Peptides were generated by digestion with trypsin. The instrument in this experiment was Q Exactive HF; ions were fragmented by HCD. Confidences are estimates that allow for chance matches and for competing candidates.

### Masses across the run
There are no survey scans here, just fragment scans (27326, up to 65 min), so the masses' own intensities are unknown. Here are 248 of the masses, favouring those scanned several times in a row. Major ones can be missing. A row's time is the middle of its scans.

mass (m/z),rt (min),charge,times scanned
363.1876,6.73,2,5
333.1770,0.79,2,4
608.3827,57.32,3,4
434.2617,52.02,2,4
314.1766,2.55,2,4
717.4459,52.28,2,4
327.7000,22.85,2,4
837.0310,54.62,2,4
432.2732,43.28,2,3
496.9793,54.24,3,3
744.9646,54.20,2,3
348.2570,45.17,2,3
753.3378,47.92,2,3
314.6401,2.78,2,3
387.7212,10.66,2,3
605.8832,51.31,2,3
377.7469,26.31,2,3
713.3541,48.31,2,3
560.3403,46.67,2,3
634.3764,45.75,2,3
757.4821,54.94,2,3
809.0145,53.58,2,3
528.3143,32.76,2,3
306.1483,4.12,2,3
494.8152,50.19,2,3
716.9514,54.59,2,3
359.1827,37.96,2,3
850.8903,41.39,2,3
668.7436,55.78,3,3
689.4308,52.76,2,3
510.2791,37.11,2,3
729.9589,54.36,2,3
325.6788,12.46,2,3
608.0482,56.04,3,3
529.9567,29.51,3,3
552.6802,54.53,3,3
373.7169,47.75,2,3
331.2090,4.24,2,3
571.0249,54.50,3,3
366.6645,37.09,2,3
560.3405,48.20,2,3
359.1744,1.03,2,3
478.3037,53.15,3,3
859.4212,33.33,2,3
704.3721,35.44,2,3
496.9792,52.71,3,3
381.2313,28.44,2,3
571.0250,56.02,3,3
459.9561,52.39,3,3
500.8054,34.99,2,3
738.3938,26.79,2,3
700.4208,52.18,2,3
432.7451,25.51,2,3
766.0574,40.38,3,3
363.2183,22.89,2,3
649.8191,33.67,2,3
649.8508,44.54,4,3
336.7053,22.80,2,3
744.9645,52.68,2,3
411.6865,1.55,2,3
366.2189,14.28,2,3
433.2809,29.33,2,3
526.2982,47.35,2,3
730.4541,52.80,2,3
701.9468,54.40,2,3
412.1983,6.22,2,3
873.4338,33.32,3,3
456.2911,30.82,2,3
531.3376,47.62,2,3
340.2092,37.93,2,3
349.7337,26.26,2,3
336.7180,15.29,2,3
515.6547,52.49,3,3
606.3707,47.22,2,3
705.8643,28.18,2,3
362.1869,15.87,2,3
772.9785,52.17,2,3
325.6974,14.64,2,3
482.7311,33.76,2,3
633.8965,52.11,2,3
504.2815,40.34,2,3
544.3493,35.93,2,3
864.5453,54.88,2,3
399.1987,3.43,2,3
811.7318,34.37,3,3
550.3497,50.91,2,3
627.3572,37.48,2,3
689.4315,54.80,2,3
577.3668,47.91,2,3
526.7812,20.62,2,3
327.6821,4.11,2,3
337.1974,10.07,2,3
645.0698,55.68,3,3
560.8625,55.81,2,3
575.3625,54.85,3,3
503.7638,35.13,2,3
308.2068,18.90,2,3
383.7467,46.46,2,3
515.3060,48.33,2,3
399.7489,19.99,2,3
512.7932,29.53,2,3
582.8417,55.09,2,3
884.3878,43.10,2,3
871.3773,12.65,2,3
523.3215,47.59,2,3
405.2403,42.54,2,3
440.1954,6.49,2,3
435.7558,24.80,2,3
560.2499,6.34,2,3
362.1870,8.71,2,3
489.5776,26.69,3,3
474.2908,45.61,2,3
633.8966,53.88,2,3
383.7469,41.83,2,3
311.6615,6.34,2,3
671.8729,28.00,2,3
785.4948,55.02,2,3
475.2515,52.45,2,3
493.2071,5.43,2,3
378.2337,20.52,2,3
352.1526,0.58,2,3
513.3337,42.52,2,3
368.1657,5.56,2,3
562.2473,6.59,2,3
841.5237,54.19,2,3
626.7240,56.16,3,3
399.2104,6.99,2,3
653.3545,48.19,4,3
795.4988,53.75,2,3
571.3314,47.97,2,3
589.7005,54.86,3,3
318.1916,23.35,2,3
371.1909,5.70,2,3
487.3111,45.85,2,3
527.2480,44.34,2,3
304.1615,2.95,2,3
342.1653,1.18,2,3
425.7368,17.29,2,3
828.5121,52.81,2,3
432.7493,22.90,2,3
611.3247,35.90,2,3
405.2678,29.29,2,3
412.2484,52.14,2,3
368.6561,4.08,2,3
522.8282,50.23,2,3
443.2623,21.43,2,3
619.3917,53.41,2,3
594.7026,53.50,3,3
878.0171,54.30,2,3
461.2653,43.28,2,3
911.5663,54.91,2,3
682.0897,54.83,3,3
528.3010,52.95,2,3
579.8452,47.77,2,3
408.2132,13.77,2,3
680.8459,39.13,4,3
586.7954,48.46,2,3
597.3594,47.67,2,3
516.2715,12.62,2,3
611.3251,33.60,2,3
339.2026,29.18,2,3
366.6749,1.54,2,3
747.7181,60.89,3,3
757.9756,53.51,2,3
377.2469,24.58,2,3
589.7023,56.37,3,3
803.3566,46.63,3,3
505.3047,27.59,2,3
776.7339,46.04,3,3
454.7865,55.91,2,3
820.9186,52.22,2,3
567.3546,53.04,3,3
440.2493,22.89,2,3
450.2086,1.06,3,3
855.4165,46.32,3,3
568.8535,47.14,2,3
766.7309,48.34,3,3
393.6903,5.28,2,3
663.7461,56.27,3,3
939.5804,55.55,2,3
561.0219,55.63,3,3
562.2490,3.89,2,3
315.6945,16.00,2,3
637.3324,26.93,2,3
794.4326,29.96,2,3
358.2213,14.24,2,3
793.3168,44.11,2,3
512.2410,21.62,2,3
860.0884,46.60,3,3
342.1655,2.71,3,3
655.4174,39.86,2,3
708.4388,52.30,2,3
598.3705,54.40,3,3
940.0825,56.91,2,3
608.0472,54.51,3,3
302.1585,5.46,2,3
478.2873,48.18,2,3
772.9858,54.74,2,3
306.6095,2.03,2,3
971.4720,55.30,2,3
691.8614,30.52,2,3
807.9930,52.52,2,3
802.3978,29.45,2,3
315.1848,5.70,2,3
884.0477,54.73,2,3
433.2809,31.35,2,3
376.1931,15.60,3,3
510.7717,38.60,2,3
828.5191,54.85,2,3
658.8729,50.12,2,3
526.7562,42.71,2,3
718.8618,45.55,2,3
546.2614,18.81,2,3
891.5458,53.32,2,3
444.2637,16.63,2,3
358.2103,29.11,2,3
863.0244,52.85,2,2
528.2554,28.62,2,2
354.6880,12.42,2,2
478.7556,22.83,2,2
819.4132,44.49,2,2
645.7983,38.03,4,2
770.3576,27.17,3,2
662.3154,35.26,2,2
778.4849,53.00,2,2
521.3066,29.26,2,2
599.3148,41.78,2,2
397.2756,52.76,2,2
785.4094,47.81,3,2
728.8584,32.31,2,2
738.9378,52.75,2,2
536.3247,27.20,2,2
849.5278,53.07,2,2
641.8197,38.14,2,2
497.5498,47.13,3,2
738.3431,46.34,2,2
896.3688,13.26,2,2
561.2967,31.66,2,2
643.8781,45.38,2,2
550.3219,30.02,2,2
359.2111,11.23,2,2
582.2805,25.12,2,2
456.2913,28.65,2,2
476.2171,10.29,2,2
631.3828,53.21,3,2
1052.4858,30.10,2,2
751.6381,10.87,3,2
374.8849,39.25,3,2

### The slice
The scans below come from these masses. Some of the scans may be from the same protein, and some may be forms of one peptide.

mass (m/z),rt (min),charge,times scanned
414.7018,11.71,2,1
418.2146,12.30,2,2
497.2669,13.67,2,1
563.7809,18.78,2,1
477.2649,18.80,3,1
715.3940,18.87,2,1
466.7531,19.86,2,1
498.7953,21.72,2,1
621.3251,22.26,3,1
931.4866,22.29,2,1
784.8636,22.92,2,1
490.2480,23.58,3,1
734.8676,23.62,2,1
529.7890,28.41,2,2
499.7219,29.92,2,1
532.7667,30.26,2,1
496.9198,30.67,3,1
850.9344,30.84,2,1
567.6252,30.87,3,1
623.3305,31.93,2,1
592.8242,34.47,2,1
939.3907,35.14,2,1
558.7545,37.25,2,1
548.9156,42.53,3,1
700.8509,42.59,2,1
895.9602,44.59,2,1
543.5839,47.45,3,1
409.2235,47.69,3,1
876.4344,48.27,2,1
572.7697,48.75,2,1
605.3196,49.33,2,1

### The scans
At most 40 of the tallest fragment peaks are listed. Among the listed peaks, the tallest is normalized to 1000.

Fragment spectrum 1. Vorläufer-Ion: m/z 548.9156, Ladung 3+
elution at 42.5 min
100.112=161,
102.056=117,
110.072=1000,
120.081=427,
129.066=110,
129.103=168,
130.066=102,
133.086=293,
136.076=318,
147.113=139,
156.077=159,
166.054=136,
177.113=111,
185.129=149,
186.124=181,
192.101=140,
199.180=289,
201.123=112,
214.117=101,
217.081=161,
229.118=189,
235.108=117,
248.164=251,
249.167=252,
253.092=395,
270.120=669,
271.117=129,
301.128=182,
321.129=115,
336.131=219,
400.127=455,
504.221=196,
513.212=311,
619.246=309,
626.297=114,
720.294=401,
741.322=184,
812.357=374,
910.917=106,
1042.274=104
Suggested sequence: DHM(ox)ILDALTDAYHN [99%]
Assigned peaks:
110.072	Imm-H
136.076	Imm-Y
185.129	internal-AL
201.123	internal-LD-CO
217.081	internal-TD
229.118	internal-LD
235.108	internal-AY
253.092	b2
270.120	y2
301.128	internal-YH
336.131	b3-CH4SO
400.127	b3
504.221	y4
513.212	b4
619.246	y5
626.297	b5
720.294	y6
741.322	b6
812.357	b7

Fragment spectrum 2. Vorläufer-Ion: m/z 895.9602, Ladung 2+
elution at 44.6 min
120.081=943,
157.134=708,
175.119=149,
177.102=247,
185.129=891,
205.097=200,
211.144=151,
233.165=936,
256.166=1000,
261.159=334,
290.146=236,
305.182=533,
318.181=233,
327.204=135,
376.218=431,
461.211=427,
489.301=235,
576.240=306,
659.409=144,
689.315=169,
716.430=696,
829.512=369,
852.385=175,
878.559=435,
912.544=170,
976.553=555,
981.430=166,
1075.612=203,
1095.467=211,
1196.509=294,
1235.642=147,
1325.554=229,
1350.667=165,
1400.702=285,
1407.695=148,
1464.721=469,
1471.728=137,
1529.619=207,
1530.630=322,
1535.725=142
Suggested sequence: ALAAGGDC(cam)VM(ox)LGGLLAGTK [99%]
Assigned peaks:
157.134	a2
185.129	b2
256.166	b3
305.182	y3
327.204	b4
376.218	y4
489.301	y5
659.409	y7
716.430	y8
829.512	y9
976.553	y10
1075.612	y11
1235.642	y12
1350.667	y13
1407.695	y14
1464.721	y15

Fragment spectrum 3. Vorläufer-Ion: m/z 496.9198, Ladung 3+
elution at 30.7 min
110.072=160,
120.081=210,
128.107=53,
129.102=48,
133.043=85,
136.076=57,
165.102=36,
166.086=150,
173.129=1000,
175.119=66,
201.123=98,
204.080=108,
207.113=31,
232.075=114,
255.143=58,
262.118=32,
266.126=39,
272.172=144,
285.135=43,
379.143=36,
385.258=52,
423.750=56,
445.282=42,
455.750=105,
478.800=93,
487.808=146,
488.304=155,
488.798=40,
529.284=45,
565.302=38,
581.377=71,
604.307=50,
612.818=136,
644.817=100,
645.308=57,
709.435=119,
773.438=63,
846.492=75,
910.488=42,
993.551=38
Suggested sequence: SIC(cam)AFHQM(ox)ILPR [99%]
Assigned peaks:
110.072	Imm-H
120.081	Imm-F
133.043	Imm-C(cam)
173.129	a2
175.119	y1
201.123	b2
204.080	internal-C(cam)A-CO
232.075	internal-C(cam)A
255.143	y2-NH3
266.126	internal-HQ
272.172	y2
285.135	internal-FH
379.143	internal-C(cam)AF
385.258	y3
423.750	y7-CH4SO++
455.750	y7++
529.284	y8++
581.377	y5-CH4SO
612.818	y10-CH4SO++
644.817	y10++
709.435	y6-CH4SO
773.438	y6
846.492	y7-CH4SO
910.488	y7

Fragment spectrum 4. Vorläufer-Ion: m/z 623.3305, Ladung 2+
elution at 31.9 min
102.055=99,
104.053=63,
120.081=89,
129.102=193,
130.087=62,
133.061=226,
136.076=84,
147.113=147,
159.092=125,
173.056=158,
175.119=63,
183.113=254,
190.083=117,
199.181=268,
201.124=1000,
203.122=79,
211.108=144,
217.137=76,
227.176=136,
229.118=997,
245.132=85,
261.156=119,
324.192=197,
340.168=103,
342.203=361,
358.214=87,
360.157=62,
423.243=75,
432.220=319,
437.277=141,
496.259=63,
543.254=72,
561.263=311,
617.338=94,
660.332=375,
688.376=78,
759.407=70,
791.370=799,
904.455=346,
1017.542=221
Suggested sequence: EVLIMVEGNNK [99%]
Assigned peaks:
102.055	a1
104.053	Imm-M
129.102	y1-H2O
130.087	y1-NH3
147.113	y1
199.181	internal-LI-CO
201.124	a2
211.108	b2-H2O
217.137	internal-IM-CO
227.176	internal-LI
229.118	b2
245.132	internal-IM
261.156	y2
324.192	b3-H2O
342.203	b3
358.214	internal-LIM
360.157	internal-MVE
432.220	y4
437.277	b4-H2O
543.254	y5-H2O
561.263	y5
660.332	y6
791.370	y7
904.455	y8
1017.542	y9

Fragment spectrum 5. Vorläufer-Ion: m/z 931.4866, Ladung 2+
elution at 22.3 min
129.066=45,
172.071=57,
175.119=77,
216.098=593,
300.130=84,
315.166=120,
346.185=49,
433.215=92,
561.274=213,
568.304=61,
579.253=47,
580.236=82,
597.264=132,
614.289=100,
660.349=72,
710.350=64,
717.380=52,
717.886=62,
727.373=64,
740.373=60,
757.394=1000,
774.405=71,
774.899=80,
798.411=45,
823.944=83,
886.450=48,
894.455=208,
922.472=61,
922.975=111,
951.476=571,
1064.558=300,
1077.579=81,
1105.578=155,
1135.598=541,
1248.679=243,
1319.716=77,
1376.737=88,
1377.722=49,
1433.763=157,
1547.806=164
Suggested sequence: TNVNGGAIALGHPVGASGNR [99%]
Assigned peaks:
129.066	internal-GA
172.071	internal-NG
175.119	y1
216.098	b2
300.130	internal-NGGA
315.166	b3
346.185	y3
433.215	y4
561.274	y6
568.304	y12++
597.264	b7-NH3
614.289	b7
660.349	y7
710.350	b8-NH3
717.380	y16++
717.886	y16++ 13C
727.373	b8
740.373	y8-NH3
757.394	y8
774.405	y17++
798.411	b9
823.944	y18++
894.455	y9
922.472	precursor-H2O++
922.975	precursor-NH3++
951.476	y10
1064.558	y11
1077.579	a12
1105.578	b12
1135.598	y12
1248.679	y13
1319.716	y14
1376.737	y15
1433.763	y16
1547.806	y17

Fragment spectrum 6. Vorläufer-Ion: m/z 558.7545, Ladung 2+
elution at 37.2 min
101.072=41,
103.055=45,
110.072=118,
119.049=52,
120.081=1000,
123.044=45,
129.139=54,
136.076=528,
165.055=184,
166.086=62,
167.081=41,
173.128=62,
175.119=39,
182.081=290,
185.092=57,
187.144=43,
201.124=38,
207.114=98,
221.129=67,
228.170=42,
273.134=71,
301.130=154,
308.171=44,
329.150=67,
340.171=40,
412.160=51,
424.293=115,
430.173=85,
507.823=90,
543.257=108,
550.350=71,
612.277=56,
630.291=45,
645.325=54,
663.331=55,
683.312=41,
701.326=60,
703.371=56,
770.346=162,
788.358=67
Suggested sequence: HYEISASFY [99%]
Assigned peaks:
110.072	Imm-H
120.081	Imm-F
136.076	Imm-Y
173.128	internal-IS-CO
182.081	y1
201.124	internal-IS
273.134	a2
301.130	b2
329.150	y2
412.160	b3-H2O
430.173	b3
543.257	b4
612.277	b5-H2O
630.291	b5
683.312	b6-H2O
701.326	b6
770.346	b7-H2O
788.358	b7

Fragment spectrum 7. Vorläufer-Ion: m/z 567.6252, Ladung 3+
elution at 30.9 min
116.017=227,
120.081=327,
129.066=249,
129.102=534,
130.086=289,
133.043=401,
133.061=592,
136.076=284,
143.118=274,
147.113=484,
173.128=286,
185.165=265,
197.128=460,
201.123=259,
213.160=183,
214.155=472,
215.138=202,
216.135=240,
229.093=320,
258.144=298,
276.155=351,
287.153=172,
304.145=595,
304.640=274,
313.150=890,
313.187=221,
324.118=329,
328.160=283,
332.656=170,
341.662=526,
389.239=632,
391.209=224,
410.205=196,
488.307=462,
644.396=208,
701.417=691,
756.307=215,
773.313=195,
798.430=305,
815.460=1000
Suggested sequence: QIAENC(cam)GLNGGVVLEK [99%]
Assigned peaks:
129.102	y1-H2O
130.086	y1-NH3
133.043	Imm-C(cam)
147.113	y1
214.155	a2
229.093	internal-NGG
258.144	y2-H2O
276.155	y2
313.187	b3
328.160	internal-NGGV
389.239	y3
488.307	y4
644.396	y6
701.417	y7
798.430	y8-NH3
815.460	y8

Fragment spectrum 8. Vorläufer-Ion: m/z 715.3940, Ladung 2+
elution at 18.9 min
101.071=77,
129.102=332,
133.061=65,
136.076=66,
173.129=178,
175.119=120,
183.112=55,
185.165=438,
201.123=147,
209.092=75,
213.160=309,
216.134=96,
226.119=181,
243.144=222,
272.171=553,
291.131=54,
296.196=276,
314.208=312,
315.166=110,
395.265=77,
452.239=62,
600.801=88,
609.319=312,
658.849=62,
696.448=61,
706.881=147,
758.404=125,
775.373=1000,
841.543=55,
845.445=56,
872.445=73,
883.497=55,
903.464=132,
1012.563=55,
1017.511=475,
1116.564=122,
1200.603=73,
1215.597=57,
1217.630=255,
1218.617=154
Suggested sequence: LVTVNKPNYEPR [99%]
Assigned peaks:
136.076	Imm-Y
173.129	internal-VT-CO
175.119	y1
183.112	internal-VT-H2O
185.165	a2
201.123	internal-VT
213.160	b2
243.144	internal-NK
272.171	y2
296.196	b3-H2O
314.208	b3
315.166	internal-TVN
395.265	b4-H2O
452.239	y7++
600.801	y10-NH3++
609.319	y10++
658.849	y11++
706.881	precursor-NH3++
775.373	y6
903.464	y7
1017.511	y8
1200.603	y10-NH3
1217.630	y10

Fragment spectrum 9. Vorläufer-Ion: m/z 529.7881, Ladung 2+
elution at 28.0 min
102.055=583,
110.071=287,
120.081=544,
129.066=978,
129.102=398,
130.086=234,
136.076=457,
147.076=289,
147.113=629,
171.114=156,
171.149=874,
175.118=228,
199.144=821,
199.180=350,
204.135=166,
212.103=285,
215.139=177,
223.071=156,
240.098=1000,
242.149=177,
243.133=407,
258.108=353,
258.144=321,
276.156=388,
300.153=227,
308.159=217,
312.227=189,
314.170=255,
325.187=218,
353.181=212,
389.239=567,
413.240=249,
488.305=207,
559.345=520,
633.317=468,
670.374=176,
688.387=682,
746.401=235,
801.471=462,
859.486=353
Suggested sequence: EQIEAVLEK [99%]
Assigned peaks:
102.055	a1
129.102	y1-H2O
130.086	y1-NH3
147.113	y1
171.114	internal-AV
215.139	internal-IE-CO
240.098	b2-H2O
242.149	internal-QI
243.133	internal-IE
258.108	b2
258.144	y2-H2O
276.156	y2
300.153	internal-EAV
314.170	internal-IEA
353.181	b3-H2O
389.239	y3
413.240	internal-IEAV
488.305	y4
559.345	y5
670.374	y6-H2O
688.387	y6
801.471	y7

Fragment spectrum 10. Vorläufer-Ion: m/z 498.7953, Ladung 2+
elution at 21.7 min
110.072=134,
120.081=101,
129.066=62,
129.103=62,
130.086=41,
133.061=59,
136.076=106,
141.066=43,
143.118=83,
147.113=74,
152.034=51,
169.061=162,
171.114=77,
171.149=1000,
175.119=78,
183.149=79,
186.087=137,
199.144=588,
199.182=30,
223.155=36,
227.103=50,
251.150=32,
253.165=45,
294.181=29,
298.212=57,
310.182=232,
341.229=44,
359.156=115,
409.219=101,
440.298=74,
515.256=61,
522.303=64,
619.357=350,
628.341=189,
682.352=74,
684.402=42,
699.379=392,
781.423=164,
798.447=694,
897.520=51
Suggested sequence: VVVAIRPEN [99%]
Assigned peaks:
133.061	y1
143.118	internal-VA-CO
171.114	internal-VA
171.149	a2
199.144	b2
227.103	internal-PE
298.212	b3
341.229	internal-AIR
359.156	y3
440.298	internal-VAIR
515.256	y4
628.341	y5
682.352	y6-NH3
699.379	y6
781.423	y7-NH3
798.447	y7
897.520	y8

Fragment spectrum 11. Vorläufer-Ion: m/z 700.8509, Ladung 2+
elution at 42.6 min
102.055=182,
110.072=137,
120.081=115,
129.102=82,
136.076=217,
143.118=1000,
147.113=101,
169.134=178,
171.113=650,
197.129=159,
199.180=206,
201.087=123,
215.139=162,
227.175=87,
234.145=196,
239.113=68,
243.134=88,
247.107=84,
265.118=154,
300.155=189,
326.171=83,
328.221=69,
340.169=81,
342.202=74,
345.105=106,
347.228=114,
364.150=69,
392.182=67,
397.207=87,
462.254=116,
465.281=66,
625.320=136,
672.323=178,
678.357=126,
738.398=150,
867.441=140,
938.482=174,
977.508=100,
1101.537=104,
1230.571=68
Suggested sequence: GIEYAELYDISK [99%]
Assigned peaks:
102.055	Imm-E
129.102	y1-H2O
136.076	Imm-Y
143.118	a2
147.113	y1
171.113	b2
201.087	internal-AE
215.139	internal-IE-CO
234.145	y2
243.134	internal-IE
300.155	b3
347.228	y3
364.150	internal-EYA
392.182	internal-LYD
462.254	y4
625.320	y5
738.398	y6
867.441	y7
938.482	y8
1101.537	y9

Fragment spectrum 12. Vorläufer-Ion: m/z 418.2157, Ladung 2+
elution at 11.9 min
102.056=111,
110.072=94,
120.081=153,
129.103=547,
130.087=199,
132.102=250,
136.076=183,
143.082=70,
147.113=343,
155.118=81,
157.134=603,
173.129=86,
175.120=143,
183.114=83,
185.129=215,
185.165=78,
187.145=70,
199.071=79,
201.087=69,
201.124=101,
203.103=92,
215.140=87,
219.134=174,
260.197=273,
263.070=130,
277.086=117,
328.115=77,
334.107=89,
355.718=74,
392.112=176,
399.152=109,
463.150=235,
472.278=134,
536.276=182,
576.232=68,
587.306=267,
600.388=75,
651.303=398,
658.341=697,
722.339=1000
Suggested sequence: IADM(ox)EIK [99%]
Assigned peaks:
102.056	Imm-E
129.103	y1-H2O
130.087	y1-NH3
147.113	y1
157.134	a2
185.129	b2
260.197	y2
263.070	internal-DM(ox)
277.086	internal-M(ox)E
334.107	internal-ADM(ox)
392.112	internal-DM(ox)E
463.150	internal-ADM(ox)E
472.278	y4-CH4SO
536.276	y4
576.232	b5
587.306	y5-CH4SO
651.303	y5
658.341	y6-CH4SO
722.339	y6

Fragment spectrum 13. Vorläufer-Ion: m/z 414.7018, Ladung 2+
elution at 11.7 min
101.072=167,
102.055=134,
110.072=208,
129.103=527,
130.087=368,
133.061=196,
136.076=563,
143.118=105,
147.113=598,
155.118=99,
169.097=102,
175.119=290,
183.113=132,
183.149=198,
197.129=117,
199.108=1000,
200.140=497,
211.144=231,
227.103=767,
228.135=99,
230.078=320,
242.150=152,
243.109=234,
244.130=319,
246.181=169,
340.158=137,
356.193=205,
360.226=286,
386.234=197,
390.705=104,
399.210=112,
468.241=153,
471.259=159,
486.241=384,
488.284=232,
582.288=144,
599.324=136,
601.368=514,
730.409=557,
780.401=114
Suggested sequence: DNISSHR [70%]; else something else [30%]
Assigned peaks:
110.072	Imm-H
175.119	y1
230.078	b2
399.210	y3
486.241	y4
582.288	y5-NH3
599.324	y5

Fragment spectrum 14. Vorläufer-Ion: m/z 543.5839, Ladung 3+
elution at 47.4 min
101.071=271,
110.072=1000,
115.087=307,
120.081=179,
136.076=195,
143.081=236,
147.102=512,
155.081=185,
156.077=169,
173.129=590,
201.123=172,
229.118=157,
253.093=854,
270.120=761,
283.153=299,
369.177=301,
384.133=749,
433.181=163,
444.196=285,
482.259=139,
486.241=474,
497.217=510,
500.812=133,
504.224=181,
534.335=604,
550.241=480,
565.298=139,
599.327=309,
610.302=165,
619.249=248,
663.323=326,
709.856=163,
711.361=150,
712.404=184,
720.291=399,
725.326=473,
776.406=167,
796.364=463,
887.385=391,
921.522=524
Compared with scan 1, this peptide measures about 16.00 Da lighter. The peaks in common include scan 1's b2, y2, y4, y5 and y6. Shifted by that mass: scan 1's b3 to 384.133, b4 to 497.217, b5 to 610.302, b6 to 725.326, b7 to 796.364.
Suggested sequence: DHMILDALTDAYHN [99%]
Assigned peaks:
110.072	Imm-H
136.076	Imm-Y
201.123	internal-LD-CO
229.118	internal-LD
253.093	b2
270.120	y2
384.133	b3
433.181	y3
444.196	y8-NH3++
497.217	b4
504.224	y4
610.302	b5
619.249	y5
720.291	y6
725.326	b6
796.364	b7
887.385	y8-NH3

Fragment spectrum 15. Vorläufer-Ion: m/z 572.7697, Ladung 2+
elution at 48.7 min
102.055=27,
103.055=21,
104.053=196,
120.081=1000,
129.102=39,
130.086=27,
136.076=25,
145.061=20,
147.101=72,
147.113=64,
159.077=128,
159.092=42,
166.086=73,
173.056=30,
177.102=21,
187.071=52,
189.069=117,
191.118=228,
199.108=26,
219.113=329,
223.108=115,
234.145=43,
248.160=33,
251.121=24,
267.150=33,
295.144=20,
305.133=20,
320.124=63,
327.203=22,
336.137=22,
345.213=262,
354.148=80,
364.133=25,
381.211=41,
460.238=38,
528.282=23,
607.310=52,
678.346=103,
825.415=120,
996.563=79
Suggested sequence: DGFFAFDPTK [99%]
Assigned peaks:
120.081	Imm-F
129.102	y1-H2O
130.086	y1-NH3
145.061	a2
147.113	y1
173.056	b2
191.118	internal-FA-CO
199.108	internal-PT
219.113	internal-FA
248.160	y2
267.150	internal-FF-CO
295.144	internal-FF
320.124	b3
327.203	y3-H2O
345.213	y3
460.238	y4
607.310	y5
678.346	y6
825.415	y7

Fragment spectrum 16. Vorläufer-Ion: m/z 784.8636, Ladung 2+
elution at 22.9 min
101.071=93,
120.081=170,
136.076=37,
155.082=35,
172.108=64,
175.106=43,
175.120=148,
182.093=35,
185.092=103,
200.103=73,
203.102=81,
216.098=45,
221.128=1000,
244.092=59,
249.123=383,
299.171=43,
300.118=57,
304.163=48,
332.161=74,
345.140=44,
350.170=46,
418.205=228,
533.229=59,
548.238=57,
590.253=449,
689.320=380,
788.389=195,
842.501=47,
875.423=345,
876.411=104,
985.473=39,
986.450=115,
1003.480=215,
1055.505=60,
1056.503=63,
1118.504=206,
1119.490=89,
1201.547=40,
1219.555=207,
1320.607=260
Suggested sequence: TFTTDQSVVGDNER [99%]
Assigned peaks:
101.071	Imm-Q
120.081	Imm-F
175.106	internal-TT-CO
175.120	y1
185.092	internal-TT-H2O
203.102	internal-TT
216.098	internal-QS
221.128	a2
244.092	internal-DQ
249.123	b2
304.163	y2
332.161	b3-H2O
345.140	internal-TDQ
350.170	b3
418.205	y3
533.229	y4
548.238	b5-H2O
590.253	y5
689.320	y6
788.389	y7
875.423	y8
985.473	y9-H2O
986.450	y9-NH3
1003.480	y9
1118.504	y10
1201.547	y11-H2O
1219.555	y11
1320.607	y12

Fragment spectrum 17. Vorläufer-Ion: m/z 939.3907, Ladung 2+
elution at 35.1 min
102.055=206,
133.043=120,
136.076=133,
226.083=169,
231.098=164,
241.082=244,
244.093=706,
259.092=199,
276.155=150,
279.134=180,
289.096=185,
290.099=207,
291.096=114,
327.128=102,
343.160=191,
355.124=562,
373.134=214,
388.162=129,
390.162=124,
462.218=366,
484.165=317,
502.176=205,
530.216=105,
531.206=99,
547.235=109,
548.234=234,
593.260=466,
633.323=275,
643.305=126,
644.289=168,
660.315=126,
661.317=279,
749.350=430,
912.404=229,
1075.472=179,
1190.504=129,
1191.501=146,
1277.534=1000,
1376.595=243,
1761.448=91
Suggested sequence: EENEVSDYYGVMGEEK [99%]
Assigned peaks:
102.055	a1
136.076	Imm-Y
226.083	internal-EN-H2O
231.098	a2
241.082	b2-H2O
244.093	internal-EN
259.092	b2
276.155	y2
343.160	internal-NEV
355.124	b3-H2O
373.134	b3
462.218	y4
484.165	b4-H2O
502.176	b4
593.260	y5
749.350	y7
912.404	y8
1075.472	y9
1190.504	y10
1191.501	y10 13C
1277.534	y11
1376.595	y12

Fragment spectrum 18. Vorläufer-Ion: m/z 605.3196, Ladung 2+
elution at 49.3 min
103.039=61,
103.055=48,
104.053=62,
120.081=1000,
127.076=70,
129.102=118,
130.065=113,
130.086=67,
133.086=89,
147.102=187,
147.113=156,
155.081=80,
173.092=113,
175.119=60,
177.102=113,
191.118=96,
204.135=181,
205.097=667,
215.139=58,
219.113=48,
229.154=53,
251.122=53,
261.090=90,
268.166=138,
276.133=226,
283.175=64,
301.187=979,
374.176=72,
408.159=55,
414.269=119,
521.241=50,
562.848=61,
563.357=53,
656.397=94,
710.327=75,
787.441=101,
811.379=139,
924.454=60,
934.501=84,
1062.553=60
Suggested sequence: FGAFMEILPGK [99%]
Assigned peaks:
104.053	Imm-M
120.081	Imm-F
129.102	y1-H2O
130.086	y1-NH3
147.113	y1
155.081	internal-PG
177.102	a2
191.118	internal-AF-CO
204.135	y2
205.097	b2
219.113	internal-AF
261.090	internal-ME
268.166	internal-LPG
276.133	b3
283.175	y3-H2O
301.187	y3
374.176	internal-MEI
408.159	internal-FME
414.269	y4
521.241	internal-FMEI
656.397	y6
787.441	y7
934.501	y8
1062.553	y10

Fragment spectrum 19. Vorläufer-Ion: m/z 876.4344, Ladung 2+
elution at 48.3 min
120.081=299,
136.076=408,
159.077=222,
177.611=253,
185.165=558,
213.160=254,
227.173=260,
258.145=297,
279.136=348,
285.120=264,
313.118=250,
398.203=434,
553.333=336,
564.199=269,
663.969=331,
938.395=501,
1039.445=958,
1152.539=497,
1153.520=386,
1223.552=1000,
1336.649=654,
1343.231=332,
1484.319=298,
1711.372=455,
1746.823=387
Suggested sequence: GTSGLLALTNEEMRPY [90%]
Assigned peaks:
136.076	Imm-Y
159.077	b2
227.173	internal-LL
258.145	internal-SGL
279.136	y2
285.120	b4-H2O
398.203	b5-H2O
938.395	y7
1039.445	y8
1152.539	y9
1223.552	y10
1336.649	y11

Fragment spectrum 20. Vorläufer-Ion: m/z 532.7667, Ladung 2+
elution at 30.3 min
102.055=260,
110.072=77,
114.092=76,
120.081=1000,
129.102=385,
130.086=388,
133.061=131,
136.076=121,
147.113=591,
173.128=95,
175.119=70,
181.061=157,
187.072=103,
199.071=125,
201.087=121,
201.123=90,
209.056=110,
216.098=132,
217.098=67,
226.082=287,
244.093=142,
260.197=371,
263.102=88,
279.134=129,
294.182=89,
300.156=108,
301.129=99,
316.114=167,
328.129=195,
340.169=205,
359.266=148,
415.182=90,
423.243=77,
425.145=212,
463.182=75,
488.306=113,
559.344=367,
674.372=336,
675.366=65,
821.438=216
Suggested sequence: ENFDAEVLK [99%]
Assigned peaks:
102.055	a1
120.081	Imm-F
129.102	y1-H2O
130.086	y1-NH3
147.113	y1
187.072	internal-DA
201.087	internal-AE
216.098	a2
226.082	b2-H2O
244.093	b2
260.197	y2
263.102	internal-FD
300.156	internal-AEV
316.114	internal-DAE
359.266	y3
415.182	internal-DAEV
463.182	internal-FDAE
488.306	y4
559.344	y5
674.372	y6
821.438	y7

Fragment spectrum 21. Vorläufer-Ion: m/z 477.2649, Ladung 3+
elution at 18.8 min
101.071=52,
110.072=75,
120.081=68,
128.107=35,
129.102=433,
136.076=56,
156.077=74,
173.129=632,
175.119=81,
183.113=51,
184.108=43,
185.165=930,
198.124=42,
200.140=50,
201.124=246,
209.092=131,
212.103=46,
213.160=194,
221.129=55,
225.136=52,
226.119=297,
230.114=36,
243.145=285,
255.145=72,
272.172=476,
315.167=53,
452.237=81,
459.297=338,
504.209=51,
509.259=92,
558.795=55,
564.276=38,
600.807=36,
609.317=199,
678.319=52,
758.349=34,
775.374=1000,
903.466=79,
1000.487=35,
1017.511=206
Same neutral mass as scan 8, in a different charge state and at about the same time. Recurring here: scan 8's b2, y1, y2, y6, y7, y7++, y8 and y10++.
Suggested sequence: LVTVNKPNYEPR [99%]
Assigned peaks:
136.076	Imm-Y
173.129	internal-VT-CO
175.119	y1
183.113	internal-VT-H2O
184.108	internal-PN-CO
185.165	a2
201.124	internal-VT
212.103	internal-PN
213.160	b2
243.145	internal-NK
255.145	y2-NH3
272.172	y2
315.167	internal-TVN
452.237	y7++
504.209	internal-PNYE
509.259	y8++
558.795	y9++
564.276	y4
600.807	y10-NH3++
609.317	y10++
678.319	y5
758.349	y6-NH3
775.374	y6
903.466	y7
1000.487	y8-NH3
1017.511	y8

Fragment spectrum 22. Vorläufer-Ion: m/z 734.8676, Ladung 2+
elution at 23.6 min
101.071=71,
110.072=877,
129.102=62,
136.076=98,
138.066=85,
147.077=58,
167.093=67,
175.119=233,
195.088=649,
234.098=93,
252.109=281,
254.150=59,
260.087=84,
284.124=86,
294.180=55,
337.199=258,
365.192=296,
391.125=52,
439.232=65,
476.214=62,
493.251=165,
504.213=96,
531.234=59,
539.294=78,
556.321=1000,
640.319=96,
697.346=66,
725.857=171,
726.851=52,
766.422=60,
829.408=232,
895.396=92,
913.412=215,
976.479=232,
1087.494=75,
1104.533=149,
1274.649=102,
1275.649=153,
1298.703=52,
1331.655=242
Suggested sequence: HGGIQFGTDPNVAR [99%]
Assigned peaks:
101.071	Imm-Q
110.072	Imm-H
167.093	a2
175.119	y1
195.088	b2
234.098	b3-H2O
252.109	b3
337.199	a4
365.192	b4
493.251	b5
539.294	y5-NH3
556.321	y5
640.319	b6
697.346	b7
725.857	precursor-H2O++
829.408	y8
895.396	b9-H2O
913.412	b9
976.479	y9
1104.533	y10
1274.649	y12
1275.649	y12 13C
1331.655	y13

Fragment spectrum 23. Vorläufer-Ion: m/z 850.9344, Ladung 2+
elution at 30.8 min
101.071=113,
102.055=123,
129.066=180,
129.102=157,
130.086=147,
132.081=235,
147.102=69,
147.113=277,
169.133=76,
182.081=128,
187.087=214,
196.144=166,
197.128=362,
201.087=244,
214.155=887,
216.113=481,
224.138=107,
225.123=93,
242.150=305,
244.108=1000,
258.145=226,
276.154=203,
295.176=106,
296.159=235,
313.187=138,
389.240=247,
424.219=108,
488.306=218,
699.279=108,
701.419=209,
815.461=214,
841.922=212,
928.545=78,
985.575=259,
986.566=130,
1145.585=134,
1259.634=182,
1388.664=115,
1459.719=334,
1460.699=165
Same neutral mass as scan 7, at another charge and at about the same time. The peaks in common include that scan's b3, y1, y2, y3, y4, y7 and y8.
Suggested sequence: QIAENC(cam)GLNGGVVLEK [99%]
Assigned peaks:
101.071	a1
102.055	Imm-E
129.102	y1-H2O
130.086	y1-NH3
147.113	y1
201.087	internal-AE
214.155	a2
224.138	b2-H2O
225.123	b2-NH3
242.150	b2
258.145	y2-H2O
276.154	y2
295.176	b3-H2O
296.159	b3-NH3
313.187	b3
389.240	y3
424.219	b4-H2O
488.306	y4
699.279	b6-NH3
701.419	y7
815.461	y8
841.922	precursor-H2O++
928.545	y9
985.575	y10
1145.585	y11
1259.634	y12
1388.664	y13
1459.719	y14

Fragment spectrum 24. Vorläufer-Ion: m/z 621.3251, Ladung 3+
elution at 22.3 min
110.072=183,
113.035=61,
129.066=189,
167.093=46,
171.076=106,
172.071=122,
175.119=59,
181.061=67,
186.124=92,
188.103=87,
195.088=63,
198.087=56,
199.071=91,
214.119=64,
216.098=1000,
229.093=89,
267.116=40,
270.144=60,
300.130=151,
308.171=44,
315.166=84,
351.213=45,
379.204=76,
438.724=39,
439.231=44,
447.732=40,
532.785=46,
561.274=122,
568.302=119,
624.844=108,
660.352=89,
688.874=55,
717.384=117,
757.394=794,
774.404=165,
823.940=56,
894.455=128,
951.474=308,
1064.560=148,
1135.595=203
The same neutral mass as scan 5, at another charge and at about the same time. The peaks in common include that scan's y9, y10, y11, y12, y12++, y16++, y17++ and y18++.
Suggested sequence: TNVNGGAIALGHPVGASGNR [99%]
Assigned peaks:
110.072	Imm-H
129.066	internal-GA
167.093	internal-GH-CO
172.071	internal-NG
175.119	y1
186.124	internal-NV-CO
188.103	a2
195.088	internal-GH
198.087	b2-H2O
199.071	b2-NH3
214.119	internal-NV
216.098	b2
229.093	internal-NGG
300.130	internal-NGGA
308.171	internal-LGH
315.166	b3
379.204	y8++
438.724	y9-H2O++
447.732	y9++
532.785	y11++
561.274	y6
568.302	y12++
624.844	y13++
688.874	y15++
717.384	y16++
757.394	y8
774.404	y17++
823.940	y18++
894.455	y9
951.474	y10
1064.560	y11
1135.595	y12

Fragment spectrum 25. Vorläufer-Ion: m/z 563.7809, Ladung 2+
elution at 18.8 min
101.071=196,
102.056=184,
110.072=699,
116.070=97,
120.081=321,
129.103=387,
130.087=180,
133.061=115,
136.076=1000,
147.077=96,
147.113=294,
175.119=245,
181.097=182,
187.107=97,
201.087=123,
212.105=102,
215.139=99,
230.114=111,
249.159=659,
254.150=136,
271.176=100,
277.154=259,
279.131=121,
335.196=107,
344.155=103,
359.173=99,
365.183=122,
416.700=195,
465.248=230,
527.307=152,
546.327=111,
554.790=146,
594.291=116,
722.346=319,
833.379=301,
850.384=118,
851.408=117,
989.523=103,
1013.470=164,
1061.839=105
Suggested sequence: IYQGAEGNFK [99%]
Assigned peaks:
101.071	Imm-Q
102.056	Imm-E
120.081	Imm-F
129.103	y1-H2O
130.087	y1-NH3
136.076	Imm-Y
147.113	y1
201.087	internal-AE
249.159	a2
277.154	b2
416.700	y8-H2O++
465.248	y4
594.291	y5
722.346	y7
833.379	b8
1013.470	y9

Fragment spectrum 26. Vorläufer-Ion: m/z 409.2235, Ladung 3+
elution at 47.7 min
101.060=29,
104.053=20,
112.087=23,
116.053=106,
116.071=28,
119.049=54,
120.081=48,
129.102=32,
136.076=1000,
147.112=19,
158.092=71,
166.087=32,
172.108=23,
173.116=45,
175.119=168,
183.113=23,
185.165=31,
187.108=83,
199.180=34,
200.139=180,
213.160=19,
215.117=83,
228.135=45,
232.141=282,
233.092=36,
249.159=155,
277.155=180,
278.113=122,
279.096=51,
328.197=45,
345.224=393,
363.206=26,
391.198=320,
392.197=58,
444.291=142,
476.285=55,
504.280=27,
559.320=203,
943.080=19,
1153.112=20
Suggested sequence: IYNIYDVIGR [99%]
Assigned peaks:
112.087	Imm-R-NH3
136.076	Imm-Y
158.092	y1-NH3
173.116	y3++
175.119	y1
185.165	internal-VI-CO
200.139	internal-NI-CO
213.160	internal-VI
215.117	y2-NH3
228.135	internal-NI
232.141	y2
249.159	a2
277.155	b2
278.113	internal-YN
279.096	internal-YD
328.197	y3-NH3
345.224	y3
363.206	a3
391.198	b3
444.291	y4
476.285	a4
504.280	b4
559.320	y5

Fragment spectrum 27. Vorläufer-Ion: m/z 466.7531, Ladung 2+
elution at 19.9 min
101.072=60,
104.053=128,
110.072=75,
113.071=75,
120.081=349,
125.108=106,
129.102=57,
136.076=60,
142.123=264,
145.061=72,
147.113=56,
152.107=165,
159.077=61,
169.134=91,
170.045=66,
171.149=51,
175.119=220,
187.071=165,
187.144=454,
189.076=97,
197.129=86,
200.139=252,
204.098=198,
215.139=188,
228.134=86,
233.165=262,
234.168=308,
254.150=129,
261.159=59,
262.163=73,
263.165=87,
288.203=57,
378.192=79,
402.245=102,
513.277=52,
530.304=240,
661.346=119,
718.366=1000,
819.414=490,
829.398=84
Suggested sequence: LTGMQNIR [99%]
Assigned peaks:
101.072	Imm-Q
104.053	Imm-M
159.077	internal-TG
175.119	y1
187.144	a2
197.129	b2-H2O
200.139	internal-NI-CO
215.139	b2
228.134	internal-NI
254.150	b3-H2O
288.203	y2
402.245	y3
513.277	y4-NH3
530.304	y4
661.346	y5
718.366	y6
819.414	y7

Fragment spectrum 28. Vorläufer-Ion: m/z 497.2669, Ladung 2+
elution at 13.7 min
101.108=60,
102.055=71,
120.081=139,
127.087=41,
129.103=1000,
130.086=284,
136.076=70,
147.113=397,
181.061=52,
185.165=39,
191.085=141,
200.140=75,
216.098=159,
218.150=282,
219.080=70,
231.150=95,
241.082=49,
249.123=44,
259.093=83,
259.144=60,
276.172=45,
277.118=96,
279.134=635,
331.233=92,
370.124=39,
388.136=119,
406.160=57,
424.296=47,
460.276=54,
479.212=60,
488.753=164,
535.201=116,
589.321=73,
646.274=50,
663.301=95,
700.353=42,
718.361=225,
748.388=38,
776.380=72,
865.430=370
Suggested sequence: KFEEEALK [70%]; else something else [30%]
Assigned peaks:
101.108	a1
102.055	Imm-E
120.081	Imm-F
129.103	y1-H2O
130.086	y1-NH3
147.113	y1
259.144	b2-NH3
276.172	b2
331.233	y3
370.124	internal-EEE-H2O
388.136	internal-EEE
406.160	internal-FEE
460.276	y4
488.753	precursor-NH3++
535.201	internal-FEEE
589.321	y5
646.274	b5-NH3
663.301	b5
700.353	y6-H2O
718.361	y6
865.430	y7

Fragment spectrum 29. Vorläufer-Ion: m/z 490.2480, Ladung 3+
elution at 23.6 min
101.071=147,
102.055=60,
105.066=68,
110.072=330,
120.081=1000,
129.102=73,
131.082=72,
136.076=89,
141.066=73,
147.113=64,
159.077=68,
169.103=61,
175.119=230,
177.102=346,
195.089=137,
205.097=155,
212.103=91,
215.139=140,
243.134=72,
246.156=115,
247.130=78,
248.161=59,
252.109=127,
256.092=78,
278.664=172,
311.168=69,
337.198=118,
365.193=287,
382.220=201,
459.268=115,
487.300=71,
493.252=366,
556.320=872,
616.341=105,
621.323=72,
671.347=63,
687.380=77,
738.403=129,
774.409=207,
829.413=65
The same neutral mass as scan 22, in a different charge state and at about the same time. Recurring here: scan 22's b2, b3, b4, b5, y1, y5 and y8.
Suggested sequence: HGGIQFGTDPNVAR [99%]
Assigned peaks:
101.071	Imm-Q
110.072	Imm-H
120.081	Imm-F
131.082	internal-GT-CO
141.066	internal-GT-H2O
159.077	internal-GT
175.119	y1
177.102	internal-FG-CO
195.089	b2
205.097	internal-FG
212.103	internal-PN
246.156	y2
247.130	b5++
252.109	b3
278.664	y5++
337.198	a4
365.193	b4
459.268	y4
493.252	b5
556.320	y5
671.347	y6
829.413	y8

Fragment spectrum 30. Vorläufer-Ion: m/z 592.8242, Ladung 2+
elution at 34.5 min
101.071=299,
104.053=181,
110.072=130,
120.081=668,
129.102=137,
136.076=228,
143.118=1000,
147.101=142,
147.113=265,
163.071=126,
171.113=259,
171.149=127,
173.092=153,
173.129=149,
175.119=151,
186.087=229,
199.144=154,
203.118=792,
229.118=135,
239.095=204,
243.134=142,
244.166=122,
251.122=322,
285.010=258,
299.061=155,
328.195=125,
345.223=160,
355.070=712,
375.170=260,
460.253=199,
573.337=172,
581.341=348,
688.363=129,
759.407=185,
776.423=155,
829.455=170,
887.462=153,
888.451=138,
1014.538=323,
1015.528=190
Suggested sequence: GIGGATFPTHVK [60%]; else something else [40%]
Assigned peaks:
110.072	Imm-H
120.081	Imm-F
129.102	y1-H2O
143.118	a2
147.113	y1
171.113	b2
186.087	internal-GGA
581.341	y5
829.455	y7
1014.538	y10

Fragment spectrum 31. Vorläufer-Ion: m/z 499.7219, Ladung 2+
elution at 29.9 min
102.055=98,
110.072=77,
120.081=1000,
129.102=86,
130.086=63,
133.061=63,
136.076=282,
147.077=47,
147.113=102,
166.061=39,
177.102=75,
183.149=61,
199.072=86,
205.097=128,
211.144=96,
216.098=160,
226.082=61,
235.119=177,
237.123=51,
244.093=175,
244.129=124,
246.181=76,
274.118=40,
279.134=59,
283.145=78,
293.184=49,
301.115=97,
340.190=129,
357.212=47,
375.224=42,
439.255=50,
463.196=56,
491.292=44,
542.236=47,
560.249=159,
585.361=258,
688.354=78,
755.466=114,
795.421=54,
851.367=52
Suggested sequence: FGSFPHSGY [85%]; else something else [15%]
Assigned peaks:
110.072	Imm-H
120.081	Imm-F
136.076	Imm-Y
177.102	a2
205.097	b2
235.119	internal-PH
274.118	b3-H2O
463.196	y4
542.236	y5-H2O
560.249	y5
851.367	y8

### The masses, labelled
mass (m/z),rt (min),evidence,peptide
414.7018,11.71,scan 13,DNISSHR (uncertain)
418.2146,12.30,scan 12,IADM(ox)EIK
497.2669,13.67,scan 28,KFEEEALK (uncertain)
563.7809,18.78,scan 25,IYQGAEGNFK
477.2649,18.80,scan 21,LVTVNKPNYEPR
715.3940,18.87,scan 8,LVTVNKPNYEPR
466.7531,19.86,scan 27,LTGMQNIR
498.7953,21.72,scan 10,VVVAIRPEN
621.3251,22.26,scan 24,TNVNGGAIALGHPVGASGNR
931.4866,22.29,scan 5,TNVNGGAIALGHPVGASGNR
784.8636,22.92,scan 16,TFTTDQSVVGDNER
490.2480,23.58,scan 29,HGGIQFGTDPNVAR
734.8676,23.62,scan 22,HGGIQFGTDPNVAR
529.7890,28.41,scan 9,EQIEAVLEK
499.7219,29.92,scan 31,FGSFPHSGY
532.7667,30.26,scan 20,ENFDAEVLK
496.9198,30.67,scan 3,SIC(cam)AFHQM(ox)ILPR
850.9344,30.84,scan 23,QIAENC(cam)GLNGGVVLEK
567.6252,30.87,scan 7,QIAENC(cam)GLNGGVVLEK
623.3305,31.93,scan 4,EVLIMVEGNNK
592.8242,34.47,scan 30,GIGGATFPTHVK (uncertain)
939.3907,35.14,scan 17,EENEVSDYYGVMGEEK
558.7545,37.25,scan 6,HYEISASFY
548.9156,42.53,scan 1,DHM(ox)ILDALTDAYHN
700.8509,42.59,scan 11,GIEYAELYDISK
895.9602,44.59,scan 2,ALAAGGDC(cam)VM(ox)LGGLLAGTK
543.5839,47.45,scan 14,DHMILDALTDAYHN
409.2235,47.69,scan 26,IYNIYDVIGR
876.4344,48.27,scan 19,GTSGLLALTNEEMRPY
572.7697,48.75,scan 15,DGFFAFDPTK
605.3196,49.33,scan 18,FGAFMEILPGK